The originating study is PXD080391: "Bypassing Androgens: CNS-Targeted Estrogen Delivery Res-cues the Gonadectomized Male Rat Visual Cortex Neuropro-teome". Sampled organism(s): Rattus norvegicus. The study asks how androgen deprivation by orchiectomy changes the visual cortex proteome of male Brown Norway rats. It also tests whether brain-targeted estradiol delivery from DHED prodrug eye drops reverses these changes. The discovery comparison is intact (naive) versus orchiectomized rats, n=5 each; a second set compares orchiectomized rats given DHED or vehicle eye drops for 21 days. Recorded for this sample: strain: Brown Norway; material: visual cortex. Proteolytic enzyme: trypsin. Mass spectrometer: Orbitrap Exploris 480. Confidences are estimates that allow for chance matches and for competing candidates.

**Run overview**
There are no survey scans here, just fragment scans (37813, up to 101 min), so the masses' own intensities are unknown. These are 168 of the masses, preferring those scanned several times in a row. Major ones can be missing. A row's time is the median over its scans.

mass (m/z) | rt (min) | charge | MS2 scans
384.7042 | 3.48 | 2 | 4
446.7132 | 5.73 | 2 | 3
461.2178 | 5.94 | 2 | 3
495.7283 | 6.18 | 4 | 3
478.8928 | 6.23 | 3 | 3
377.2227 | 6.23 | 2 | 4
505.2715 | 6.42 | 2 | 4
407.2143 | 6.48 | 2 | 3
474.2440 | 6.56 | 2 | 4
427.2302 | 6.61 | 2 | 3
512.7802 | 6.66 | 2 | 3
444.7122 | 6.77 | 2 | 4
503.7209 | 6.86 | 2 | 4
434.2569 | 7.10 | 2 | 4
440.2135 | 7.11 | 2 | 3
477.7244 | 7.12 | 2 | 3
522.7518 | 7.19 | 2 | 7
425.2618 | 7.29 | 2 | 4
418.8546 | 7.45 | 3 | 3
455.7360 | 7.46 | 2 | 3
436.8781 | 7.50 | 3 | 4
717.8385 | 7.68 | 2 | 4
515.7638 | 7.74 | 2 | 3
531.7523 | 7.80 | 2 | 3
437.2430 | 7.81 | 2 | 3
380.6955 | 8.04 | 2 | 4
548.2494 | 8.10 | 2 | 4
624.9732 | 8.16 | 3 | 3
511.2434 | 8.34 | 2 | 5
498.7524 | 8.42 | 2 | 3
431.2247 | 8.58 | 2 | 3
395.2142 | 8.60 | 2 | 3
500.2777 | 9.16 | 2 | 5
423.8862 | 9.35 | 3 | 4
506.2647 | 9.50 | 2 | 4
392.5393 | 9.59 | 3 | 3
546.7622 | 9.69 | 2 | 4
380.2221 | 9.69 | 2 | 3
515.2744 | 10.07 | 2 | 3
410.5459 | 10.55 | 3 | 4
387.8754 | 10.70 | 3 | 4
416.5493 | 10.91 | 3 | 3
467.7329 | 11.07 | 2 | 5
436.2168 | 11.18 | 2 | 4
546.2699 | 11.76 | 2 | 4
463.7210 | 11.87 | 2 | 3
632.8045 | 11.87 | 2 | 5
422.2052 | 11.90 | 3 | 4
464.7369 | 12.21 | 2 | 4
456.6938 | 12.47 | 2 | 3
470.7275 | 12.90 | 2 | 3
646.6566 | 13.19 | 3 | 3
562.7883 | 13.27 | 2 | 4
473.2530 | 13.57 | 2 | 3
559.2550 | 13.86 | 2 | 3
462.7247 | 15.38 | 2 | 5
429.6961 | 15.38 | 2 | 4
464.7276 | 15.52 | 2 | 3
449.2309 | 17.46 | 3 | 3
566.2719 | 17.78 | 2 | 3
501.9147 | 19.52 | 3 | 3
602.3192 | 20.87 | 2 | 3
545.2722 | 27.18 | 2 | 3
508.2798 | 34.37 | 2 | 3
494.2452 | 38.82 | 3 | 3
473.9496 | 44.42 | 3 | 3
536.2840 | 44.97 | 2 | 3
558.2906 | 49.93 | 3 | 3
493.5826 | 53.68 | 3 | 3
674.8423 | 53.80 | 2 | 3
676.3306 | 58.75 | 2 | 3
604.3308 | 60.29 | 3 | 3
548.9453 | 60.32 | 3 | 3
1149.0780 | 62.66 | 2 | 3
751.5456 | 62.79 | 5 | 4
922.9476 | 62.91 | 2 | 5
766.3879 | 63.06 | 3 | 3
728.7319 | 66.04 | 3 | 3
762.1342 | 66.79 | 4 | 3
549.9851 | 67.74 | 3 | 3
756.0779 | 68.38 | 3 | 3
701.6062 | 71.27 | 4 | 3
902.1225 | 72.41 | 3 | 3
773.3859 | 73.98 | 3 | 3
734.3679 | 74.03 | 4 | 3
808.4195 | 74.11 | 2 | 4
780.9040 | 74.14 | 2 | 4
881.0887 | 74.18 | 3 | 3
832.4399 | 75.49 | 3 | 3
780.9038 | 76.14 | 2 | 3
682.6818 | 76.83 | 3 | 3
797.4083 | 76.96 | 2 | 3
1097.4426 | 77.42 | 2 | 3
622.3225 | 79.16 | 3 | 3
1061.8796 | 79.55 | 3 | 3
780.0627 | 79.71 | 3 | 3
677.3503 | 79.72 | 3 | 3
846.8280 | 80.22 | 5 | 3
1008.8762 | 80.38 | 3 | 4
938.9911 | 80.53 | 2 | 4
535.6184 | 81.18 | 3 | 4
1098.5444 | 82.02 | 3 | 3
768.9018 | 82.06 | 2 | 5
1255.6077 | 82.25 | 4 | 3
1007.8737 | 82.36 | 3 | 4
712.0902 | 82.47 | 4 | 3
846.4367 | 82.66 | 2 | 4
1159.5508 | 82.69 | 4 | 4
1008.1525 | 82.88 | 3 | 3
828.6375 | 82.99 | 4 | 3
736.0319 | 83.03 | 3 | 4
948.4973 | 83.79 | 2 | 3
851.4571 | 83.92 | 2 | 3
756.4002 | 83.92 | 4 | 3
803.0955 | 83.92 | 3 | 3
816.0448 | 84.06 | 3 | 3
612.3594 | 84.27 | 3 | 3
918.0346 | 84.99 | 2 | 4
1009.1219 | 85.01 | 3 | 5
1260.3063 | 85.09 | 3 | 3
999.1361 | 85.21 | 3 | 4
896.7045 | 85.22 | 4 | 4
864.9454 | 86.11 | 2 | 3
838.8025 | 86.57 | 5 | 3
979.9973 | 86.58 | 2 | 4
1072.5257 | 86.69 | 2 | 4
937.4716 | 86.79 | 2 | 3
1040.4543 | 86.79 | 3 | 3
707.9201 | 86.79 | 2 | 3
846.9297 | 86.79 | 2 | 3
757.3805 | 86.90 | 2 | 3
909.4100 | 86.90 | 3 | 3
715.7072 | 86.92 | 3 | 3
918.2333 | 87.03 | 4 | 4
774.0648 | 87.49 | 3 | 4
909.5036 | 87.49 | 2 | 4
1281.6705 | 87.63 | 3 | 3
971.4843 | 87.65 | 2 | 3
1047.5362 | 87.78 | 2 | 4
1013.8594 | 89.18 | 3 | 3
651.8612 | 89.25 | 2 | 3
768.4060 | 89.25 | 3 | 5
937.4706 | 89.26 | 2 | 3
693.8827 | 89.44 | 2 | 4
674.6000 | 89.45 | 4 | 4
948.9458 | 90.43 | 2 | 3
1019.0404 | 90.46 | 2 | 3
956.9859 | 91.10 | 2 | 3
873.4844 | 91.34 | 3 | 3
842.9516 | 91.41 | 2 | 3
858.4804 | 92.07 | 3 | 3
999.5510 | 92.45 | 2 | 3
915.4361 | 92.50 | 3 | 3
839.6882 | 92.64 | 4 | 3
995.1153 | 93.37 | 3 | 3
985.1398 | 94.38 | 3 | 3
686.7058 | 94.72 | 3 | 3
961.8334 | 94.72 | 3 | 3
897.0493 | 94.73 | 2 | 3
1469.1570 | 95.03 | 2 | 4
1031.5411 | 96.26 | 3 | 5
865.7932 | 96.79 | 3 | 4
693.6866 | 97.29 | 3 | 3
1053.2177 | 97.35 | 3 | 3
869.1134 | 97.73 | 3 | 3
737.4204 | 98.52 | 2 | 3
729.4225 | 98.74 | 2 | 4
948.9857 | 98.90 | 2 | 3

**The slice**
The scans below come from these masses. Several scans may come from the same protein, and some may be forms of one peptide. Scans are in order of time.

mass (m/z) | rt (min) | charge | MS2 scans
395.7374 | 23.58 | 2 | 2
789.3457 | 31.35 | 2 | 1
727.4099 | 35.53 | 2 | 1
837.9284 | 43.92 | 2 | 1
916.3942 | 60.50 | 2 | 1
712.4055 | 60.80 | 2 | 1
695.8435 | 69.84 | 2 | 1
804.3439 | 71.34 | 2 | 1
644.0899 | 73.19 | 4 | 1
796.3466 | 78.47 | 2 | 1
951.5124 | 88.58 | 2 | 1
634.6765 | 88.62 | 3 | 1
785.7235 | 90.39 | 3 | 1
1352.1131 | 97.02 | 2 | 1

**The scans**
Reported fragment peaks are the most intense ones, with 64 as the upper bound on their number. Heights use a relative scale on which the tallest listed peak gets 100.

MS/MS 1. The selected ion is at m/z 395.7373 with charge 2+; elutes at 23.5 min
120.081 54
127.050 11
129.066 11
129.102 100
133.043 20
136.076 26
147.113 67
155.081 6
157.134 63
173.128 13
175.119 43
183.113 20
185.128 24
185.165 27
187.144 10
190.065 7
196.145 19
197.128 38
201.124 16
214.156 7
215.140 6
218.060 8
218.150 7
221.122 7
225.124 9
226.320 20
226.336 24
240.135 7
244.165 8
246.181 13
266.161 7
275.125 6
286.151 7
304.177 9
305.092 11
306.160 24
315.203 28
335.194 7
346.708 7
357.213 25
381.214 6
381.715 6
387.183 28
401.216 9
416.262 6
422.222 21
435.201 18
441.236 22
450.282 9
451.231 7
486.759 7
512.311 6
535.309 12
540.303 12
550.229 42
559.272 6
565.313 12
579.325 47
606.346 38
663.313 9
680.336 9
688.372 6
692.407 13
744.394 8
Rank 1: ALAISSTK 0.99
Peak labels:
- 147.113: y1
- 335.194: y3
- 422.222: y4
- 535.309: y5
- 606.346: y6
- 185.128: b2
- 129.102: y1-H2O
- 157.134: a2

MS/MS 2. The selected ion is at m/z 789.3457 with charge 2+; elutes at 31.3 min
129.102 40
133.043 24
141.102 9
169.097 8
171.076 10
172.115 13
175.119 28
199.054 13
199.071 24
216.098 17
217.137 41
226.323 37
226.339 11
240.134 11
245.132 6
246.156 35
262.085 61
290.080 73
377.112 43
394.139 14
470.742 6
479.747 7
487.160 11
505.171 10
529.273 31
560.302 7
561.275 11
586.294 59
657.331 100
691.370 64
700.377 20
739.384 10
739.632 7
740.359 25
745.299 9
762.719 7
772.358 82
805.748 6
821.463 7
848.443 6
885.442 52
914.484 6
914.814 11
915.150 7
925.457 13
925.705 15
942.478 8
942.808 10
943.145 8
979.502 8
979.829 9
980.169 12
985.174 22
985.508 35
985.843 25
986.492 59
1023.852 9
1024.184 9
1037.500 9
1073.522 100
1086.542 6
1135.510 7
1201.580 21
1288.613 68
Rank 1: C[+57.0215]ESQSTLDAGPGEAR 0.99
Peak labels:
- 175.119: y1
- 246.156: y2
- 529.273: y5
- 586.294: y6
- 657.331: y7
- 772.358: y8
- 885.442: y9
- 986.492: y10
- 1073.522: y11
- 1201.580: y12
- 1288.613: y13
- 290.080: b2
- 377.112: b3
- 505.171: b4
- 487.160: b4-H2O
- 133.043: a1
- 262.085: a2
- 216.098: int(SQ)

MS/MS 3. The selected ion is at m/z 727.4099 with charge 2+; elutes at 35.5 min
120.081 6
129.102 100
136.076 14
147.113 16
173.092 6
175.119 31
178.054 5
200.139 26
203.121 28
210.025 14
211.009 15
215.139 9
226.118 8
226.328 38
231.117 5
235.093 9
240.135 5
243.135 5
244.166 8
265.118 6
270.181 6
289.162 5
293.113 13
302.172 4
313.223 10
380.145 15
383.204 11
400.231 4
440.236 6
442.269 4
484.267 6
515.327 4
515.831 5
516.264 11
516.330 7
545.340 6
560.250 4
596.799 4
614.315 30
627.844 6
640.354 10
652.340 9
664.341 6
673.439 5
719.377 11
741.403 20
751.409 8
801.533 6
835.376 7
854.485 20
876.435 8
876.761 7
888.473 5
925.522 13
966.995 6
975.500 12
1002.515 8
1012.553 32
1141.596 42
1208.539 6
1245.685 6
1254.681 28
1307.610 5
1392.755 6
Rank 1: AKIESALTSLHQR 0.99
Peak labels:
- 175.119: y1
- 440.236: y3
- 640.354: y5
- 741.403: y6
- 854.485: y7
- 925.522: y8
- 1012.553: y9
- 1141.596: y10
- 1254.681: y11
- 627.844: y11^2+
- 200.139: b2
- 313.223: b3
- 442.269: b4
- 302.172: int(LTS)

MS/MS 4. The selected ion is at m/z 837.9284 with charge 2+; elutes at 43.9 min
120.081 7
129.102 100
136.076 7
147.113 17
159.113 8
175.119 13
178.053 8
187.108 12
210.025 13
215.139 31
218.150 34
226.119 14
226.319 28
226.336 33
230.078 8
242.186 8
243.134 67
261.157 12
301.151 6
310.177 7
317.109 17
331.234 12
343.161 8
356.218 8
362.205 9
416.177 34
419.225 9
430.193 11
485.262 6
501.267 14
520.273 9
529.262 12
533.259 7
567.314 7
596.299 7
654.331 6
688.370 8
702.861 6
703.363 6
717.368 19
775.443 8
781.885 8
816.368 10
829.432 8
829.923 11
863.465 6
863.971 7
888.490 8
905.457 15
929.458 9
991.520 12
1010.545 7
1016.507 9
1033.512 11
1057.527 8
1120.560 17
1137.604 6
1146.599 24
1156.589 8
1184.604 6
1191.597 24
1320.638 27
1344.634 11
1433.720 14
Rank 1: VSNDIIQSKEDDIKA 0.99
Peak labels:
- 218.150: y2
- 331.234: y3
- 905.457: y8
- 1033.512: y9
- 1146.599: y10
- 187.108: b2
- 301.151: b3
- 416.177: b4
- 529.262: b5
- 1344.634: b12
- 159.113: a2
- 501.267: a5
- 317.109: int(SND)
- 343.161: int(NDI)
- 430.193: int(SNDI)

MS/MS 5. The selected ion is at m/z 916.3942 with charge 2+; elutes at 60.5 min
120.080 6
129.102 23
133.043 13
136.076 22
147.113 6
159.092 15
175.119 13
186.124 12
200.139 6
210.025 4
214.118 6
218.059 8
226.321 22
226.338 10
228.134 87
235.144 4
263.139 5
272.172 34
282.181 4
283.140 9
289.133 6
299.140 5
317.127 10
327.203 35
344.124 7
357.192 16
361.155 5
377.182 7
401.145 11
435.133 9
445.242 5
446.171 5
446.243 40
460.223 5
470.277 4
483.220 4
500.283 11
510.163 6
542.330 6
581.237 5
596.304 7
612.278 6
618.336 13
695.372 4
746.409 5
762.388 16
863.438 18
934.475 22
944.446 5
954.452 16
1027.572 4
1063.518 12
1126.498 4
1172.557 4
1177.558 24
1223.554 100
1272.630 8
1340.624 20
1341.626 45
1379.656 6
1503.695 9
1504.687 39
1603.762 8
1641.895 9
Rank 1: EYC[+57.0215]GVPGDGYEELTRS 0.90
Peak labels:
- 954.452: y8
- 1126.498: y10
- 1223.554: y11
- 612.278: y11^2+
- 1379.656: y13
- 510.163: b4
- 435.133: b3-H2O
- 133.043: C(cam) immonium
- 136.076: Y immonium
Likely co-fragmented peptide: INVYYNEATGGNYVPR, 2+, precursor 915.45. Ions: y1 175.119, b2 228.134, y2 272.172, b3 327.203, y7 762.388, y8 863.438, y9 934.475, y10 1063.518, y11 1177.558, y12 1340.624

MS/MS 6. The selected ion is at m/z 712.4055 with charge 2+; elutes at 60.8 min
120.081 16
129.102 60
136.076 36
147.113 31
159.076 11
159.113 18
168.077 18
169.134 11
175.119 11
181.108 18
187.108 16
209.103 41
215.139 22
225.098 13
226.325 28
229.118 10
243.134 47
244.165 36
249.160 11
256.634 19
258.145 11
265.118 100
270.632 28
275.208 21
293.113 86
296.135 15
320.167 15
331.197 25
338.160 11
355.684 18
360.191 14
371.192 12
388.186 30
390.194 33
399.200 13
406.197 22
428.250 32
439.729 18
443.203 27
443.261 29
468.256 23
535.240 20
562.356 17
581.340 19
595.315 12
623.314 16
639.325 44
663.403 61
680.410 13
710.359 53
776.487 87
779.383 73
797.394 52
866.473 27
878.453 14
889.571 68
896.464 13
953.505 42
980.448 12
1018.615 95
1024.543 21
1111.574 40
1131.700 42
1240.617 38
Rank 1: EYIEIITSSIKK 0.99
Peak labels:
- 147.113: y1
- 275.208: y2
- 562.356: y5
- 663.403: y6
- 776.487: y7
- 889.571: y8
- 1018.615: y9
- 1131.700: y10
- 293.113: b2
- 406.197: b3
- 535.240: b4
- 129.102: y1-H2O
- 388.186: b3-H2O
- 265.118: a2
- 136.076: Y immonium
Likely co-fragmented peptide: HAFSPVASVESASGEVLHSPK, 3+, precursor 712.70. Ions: b2 209.103, y2 244.165, y3 331.197, b4 443.203, y4 468.256, y5 581.340, b6 639.325, y6 680.410, b7 710.359, b8 797.394, y8 866.473, b9 896.464, y9 953.505, y10 1024.543, y11 1111.574, y12 1240.617

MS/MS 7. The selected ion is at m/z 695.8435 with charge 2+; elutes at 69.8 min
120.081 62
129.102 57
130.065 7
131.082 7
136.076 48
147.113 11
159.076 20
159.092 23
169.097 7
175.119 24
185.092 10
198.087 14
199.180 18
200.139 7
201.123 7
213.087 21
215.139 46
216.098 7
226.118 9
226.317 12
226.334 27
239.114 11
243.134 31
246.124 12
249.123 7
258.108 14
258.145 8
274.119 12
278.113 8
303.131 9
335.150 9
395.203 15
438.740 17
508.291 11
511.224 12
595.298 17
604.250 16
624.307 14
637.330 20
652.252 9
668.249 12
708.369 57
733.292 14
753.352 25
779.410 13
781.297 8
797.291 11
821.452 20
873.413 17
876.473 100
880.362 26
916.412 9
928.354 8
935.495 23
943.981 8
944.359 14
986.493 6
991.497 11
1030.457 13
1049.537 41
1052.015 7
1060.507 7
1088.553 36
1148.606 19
Rank 1: ASGSPDPAISWFR 0.99
Peak labels:
- 175.119: y1
- 595.298: y4
- 876.473: y7
- 438.740: y7^2+
- 991.497: y8
- 1088.553: y9
- 159.076: b2
- 216.098: b3
- 303.131: b4
- 198.087: b3-H2O
- 131.082: a2
- 120.081: F immonium
- 159.092: W immonium
Likely co-fragmented peptide: THNSALEYNIFEGM[+15.9949]EC[+57.0215]R, 3+, precursor 696.30. Ions: b2 239.114, y2 335.150, b5 511.224, b6 624.307, y5 668.249, b7 753.352, y6 797.291, b8 916.412, y7 944.359, b9 1030.457

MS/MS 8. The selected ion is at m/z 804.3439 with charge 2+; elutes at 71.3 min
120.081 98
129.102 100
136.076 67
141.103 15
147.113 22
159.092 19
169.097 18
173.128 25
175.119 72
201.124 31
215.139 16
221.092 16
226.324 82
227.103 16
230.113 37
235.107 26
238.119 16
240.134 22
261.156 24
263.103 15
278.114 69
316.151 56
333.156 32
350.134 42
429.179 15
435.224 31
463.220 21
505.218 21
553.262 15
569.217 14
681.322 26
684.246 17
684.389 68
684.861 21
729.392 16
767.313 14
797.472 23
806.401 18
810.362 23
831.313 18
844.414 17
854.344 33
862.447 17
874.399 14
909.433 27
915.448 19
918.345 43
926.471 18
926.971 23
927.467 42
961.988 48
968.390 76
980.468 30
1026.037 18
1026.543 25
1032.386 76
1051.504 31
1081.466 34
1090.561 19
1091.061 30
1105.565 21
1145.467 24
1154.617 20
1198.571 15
Rank 1: ISDFLNSFDM[+15.9949]SC[+57.0215]R 0.99
Peak labels:
- 175.119: y1
- 569.217: y4
- 684.246: y5
- 831.313: y6
- 918.345: y7
- 1032.386: y8
- 1145.467: y9
- 201.124: b2
- 316.151: b3
- 463.220: b4
- 505.218: y4-CH4SO
- 767.313: y6-CH4SO
- 854.344: y7-CH4SO
- 968.390: y8-CH4SO
- 173.128: a2
- 435.224: a4
- 350.134: int(SDF)
- 120.081: F immonium
Likely co-fragmented peptide: YGGMFAAVEGAYENK, 2+, precursor 803.86. Ions: y1 147.113, b2 221.092, y2 261.156, b3 278.114, y4 553.262, y6 681.322, y7 810.362, y8 909.433, y9 980.468, y10 1051.504, y11 1198.571

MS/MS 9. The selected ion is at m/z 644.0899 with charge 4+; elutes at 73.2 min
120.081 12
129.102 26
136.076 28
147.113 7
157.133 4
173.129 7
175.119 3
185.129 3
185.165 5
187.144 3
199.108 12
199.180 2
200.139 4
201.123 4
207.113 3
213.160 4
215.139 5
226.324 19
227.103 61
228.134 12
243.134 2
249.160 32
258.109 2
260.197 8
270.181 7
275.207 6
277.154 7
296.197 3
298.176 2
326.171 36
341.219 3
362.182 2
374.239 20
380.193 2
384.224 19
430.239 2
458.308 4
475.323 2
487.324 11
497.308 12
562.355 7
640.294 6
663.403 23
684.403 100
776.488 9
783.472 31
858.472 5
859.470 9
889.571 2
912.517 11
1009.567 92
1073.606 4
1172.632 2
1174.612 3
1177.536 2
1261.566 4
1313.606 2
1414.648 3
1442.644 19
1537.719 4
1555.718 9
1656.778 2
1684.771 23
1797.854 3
Against scan 6, the neutral mass is about 1149.53 Da heavier. The peaks in common include that scan's y1, y2, y5, y6, y7 and y8. Moved by the same mass: scan 6's b2 to 1442.644 (b11 here), b3 to 1555.718 (b12 here), b4 to 1684.771 (b13 here).
Rank 1: EIHQDWANREYIEIITSSIKK 0.99
Peak labels:
- 147.113: y1
- 275.207: y2
- 475.323: y4
- 562.355: y5
- 663.403: y6
- 776.488: y7
- 889.571: y8
- 243.134: b2
- 380.193: b3
- 640.294: b10^2+
- 1442.644: b11
- 1555.718: b12
- 1684.771: b13
- 1797.854: b14
- 129.102: y1-H2O
- 362.182: b3-H2O
- 1261.566: b10-H2O
- 1537.719: b12-H2O
- 215.139: a2
- 1414.648: a11
- 1656.778: a13
- 136.076: Y immonium
Likely co-fragmented peptide: LYPEVPEILGR, 2+, precursor 643.36. Ions: y1 175.119, b2 277.154, y4 458.308, y6 684.403, y7 783.472, y8 912.517, y9 1009.567, y10 1172.632

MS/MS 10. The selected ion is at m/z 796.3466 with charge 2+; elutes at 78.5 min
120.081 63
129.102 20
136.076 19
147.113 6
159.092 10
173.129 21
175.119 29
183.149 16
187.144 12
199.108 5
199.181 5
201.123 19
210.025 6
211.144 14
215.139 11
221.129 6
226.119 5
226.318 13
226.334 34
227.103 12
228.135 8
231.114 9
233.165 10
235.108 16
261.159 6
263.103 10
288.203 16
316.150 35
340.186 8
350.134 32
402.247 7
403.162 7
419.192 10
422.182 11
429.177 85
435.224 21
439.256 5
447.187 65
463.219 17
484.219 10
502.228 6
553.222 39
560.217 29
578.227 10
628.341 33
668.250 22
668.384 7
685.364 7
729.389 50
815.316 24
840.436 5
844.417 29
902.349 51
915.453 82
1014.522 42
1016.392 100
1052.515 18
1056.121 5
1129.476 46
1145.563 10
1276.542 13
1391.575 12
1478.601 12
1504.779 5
Relative to scan 8, the neutral mass is about 15.99 Da lighter. Shared peaks include that scan's b2, b3, b4 and y1. Shifted by that mass: that scan's y4 to 553.222, y5 to 668.250, y6 to 815.316, y7 to 902.349, y8 to 1016.392.
Rank 1: ISDFLNSFDMSC[+57.0215]R 0.99
Peak labels:
- 175.119: y1
- 422.182: y3
- 553.222: y4
- 668.250: y5
- 815.316: y6
- 902.349: y7
- 1016.392: y8
- 1129.476: y9
- 1276.542: y10
- 1391.575: y11
- 1478.601: y12
- 201.123: b2
- 316.150: b3
- 463.219: b4
- 173.129: a2
- 435.224: a4
- 350.134: int(SDF)
- 120.081: F immonium

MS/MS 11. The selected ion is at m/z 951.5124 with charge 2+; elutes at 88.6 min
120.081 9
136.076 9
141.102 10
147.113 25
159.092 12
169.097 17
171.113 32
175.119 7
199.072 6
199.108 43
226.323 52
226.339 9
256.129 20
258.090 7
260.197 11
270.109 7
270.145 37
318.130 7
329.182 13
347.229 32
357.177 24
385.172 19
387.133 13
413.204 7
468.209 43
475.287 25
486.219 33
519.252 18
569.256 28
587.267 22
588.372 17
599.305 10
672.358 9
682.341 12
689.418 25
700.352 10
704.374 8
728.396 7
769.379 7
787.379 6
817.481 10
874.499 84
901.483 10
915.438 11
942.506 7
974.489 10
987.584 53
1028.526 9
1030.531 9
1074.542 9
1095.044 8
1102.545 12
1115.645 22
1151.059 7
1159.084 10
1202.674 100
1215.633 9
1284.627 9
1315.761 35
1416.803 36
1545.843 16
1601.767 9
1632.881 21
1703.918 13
Rank 1: TPASETLSQLGQTLQSLK 0.99
Peak labels:
- 147.113: y1
- 260.197: y2
- 347.229: y3
- 475.287: y4
- 588.372: y5
- 689.418: y6
- 817.481: y7
- 874.499: y8
- 987.584: y9
- 1115.645: y10
- 1202.674: y11
- 1315.761: y12
- 1416.803: y13
- 1545.843: y14
- 1632.881: y15
- 1703.918: y16
- 199.108: b2
- 270.145: b3
- 357.177: b4
- 486.219: b5
- 587.267: b6
- 700.352: b7
- 787.379: b8
- 915.438: b9
- 1028.526: b10
- 468.209: b5-H2O
- 569.256: b6-H2O
- 682.341: b7-H2O
- 769.379: b8-H2O
- 171.113: a2
- 329.182: a4
- 672.358: a7
- 942.506: parent-H2O^2+
- 141.102: int(PA-CO)
- 169.097: int(PA)
- 256.129: int(PAS)
- 318.130: int(SET)
- 385.172: int(PASE)
- 599.305: int(PASETL)

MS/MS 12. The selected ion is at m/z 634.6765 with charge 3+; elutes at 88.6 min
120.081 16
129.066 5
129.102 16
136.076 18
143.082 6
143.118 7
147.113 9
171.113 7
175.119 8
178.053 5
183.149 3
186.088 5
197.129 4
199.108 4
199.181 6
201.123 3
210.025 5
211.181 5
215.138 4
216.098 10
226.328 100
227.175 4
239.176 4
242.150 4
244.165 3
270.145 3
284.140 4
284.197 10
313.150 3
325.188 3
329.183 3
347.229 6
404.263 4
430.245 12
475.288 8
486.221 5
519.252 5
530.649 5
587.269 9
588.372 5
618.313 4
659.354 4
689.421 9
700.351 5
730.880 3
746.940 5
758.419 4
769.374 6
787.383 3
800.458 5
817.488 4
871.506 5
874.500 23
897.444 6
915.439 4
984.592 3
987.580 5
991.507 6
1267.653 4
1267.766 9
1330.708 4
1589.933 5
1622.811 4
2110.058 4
The same neutral mass as scan 11, at another charge and at about the same time. The peaks in common include scan 11's b9, y1, y3, y4, y5, y6, y8 and y9.
Rank 1: TPASETLSQLGQTLQSLK 0.99
Peak labels:
- 147.113: y1
- 347.229: y3
- 475.288: y4
- 588.372: y5
- 689.421: y6
- 874.500: y8
- 987.580: y9
- 199.108: b2
- 270.145: b3
- 486.221: b5
- 587.269: b6
- 700.351: b7
- 787.383: b8
- 915.439: b9
- 129.102: y1-H2O
- 800.458: y7-NH3
- 769.374: b8-H2O
- 171.113: a2
- 242.150: a3
- 329.183: int(LSQ)
Likely co-fragmented peptide: GLLIINTLPWK, 2+, precursor 634.39. Ions: b3 284.197, y3 430.245, y6 758.419, y7 871.506, y8 984.592

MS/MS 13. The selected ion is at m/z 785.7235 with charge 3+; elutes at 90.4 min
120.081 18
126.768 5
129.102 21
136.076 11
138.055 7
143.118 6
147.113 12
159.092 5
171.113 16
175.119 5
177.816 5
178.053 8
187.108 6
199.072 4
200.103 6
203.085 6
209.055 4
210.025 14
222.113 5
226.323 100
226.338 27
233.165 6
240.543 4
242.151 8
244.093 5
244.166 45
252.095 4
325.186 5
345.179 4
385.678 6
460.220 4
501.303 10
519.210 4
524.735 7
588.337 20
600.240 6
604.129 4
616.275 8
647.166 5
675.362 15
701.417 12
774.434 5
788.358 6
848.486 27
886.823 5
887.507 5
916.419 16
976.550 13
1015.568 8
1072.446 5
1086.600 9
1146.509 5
Rank 1: unknown
Part of the spectrum fits: VAMQDATAQMAM[+15.9949]LQFISSGLPK, 3+, precursor 785.39. Ions: y1 147.113, b2 171.113, y2 244.166, y5 501.303, y6 588.337, b6 616.275, y7 701.417, b8 788.358, y8 848.486, b9 916.419, y9 976.550

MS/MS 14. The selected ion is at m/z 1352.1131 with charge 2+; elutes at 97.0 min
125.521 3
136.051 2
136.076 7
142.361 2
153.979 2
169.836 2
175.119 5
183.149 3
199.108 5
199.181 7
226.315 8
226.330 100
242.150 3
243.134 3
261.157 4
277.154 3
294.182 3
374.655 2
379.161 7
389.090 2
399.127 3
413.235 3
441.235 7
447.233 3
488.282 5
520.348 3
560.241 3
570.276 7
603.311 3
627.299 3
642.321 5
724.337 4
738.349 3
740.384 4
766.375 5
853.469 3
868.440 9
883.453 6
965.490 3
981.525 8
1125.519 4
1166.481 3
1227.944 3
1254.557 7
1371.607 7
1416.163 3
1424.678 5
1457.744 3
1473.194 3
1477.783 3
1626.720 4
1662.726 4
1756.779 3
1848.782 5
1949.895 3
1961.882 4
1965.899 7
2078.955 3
Rank 1: YTNLSYIGEGAYGMVC[+57.0215]SAYDNLNK 0.90
Peak labels:
- 261.157: y2
- 488.282: y4
- 603.311: y5
- 766.375: y6
- 1371.607: y12
- 1662.726: y15
- 1848.782: y17
- 1961.882: y18
- 379.161: b3
- 724.337: b6-H2O
- 136.076: Y immonium

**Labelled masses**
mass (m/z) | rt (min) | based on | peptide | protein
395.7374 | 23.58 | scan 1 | ALAISSTK | Oxsm
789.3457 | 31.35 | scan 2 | C[+57.0215]ESQSTLDAGPGEAR | Nptx1
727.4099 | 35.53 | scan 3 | AKIESALTSLHQR | Nptx1
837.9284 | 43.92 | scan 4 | VSNDIIQSKEDDIKA | Ncam2
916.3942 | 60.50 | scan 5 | EYC[+57.0215]GVPGDGYEELTRS | Ambp
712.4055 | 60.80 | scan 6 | EYIEIITSSIKK | Brk1
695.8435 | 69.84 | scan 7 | ASGSPDPAISWFR | Ncam2
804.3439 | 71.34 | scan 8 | ISDFLNSFDM[+15.9949]SC[+57.0215]R | Brk1
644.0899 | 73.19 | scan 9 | EIHQDWANREYIEIITSSIKK | Brk1
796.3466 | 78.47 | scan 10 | ISDFLNSFDMSC[+57.0215]R | Brk1
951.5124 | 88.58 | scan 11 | TPASETLSQLGQTLQSLK | Nptx1
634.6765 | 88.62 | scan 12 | TPASETLSQLGQTLQSLK | Nptx1
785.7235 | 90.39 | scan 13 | not assigned | -
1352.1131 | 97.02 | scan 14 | YTNLSYIGEGAYGMVC[+57.0215]SAYDNLNK | Mapk1

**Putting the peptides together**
- Scans 2, 3, 11 and 12: 3 peptides of Neuronal pentraxin-1 (Nptx1, P47971). These scans cover residues 89-103, 124-141 and 199-211 of its 432 residues.
- Scans 4 and 7: 2 peptides of Neural cell adhesion molecule 2 (Ncam2, Q6RKB3). These scans cover residues 234-246 and 823-837 of its 837 residues.
- Scans 6, 8, 9 and 10: 3 peptides of Protein BRICK1 (Brk1, A6IBT1). These scans cover residues 11-44 of its 75 residues.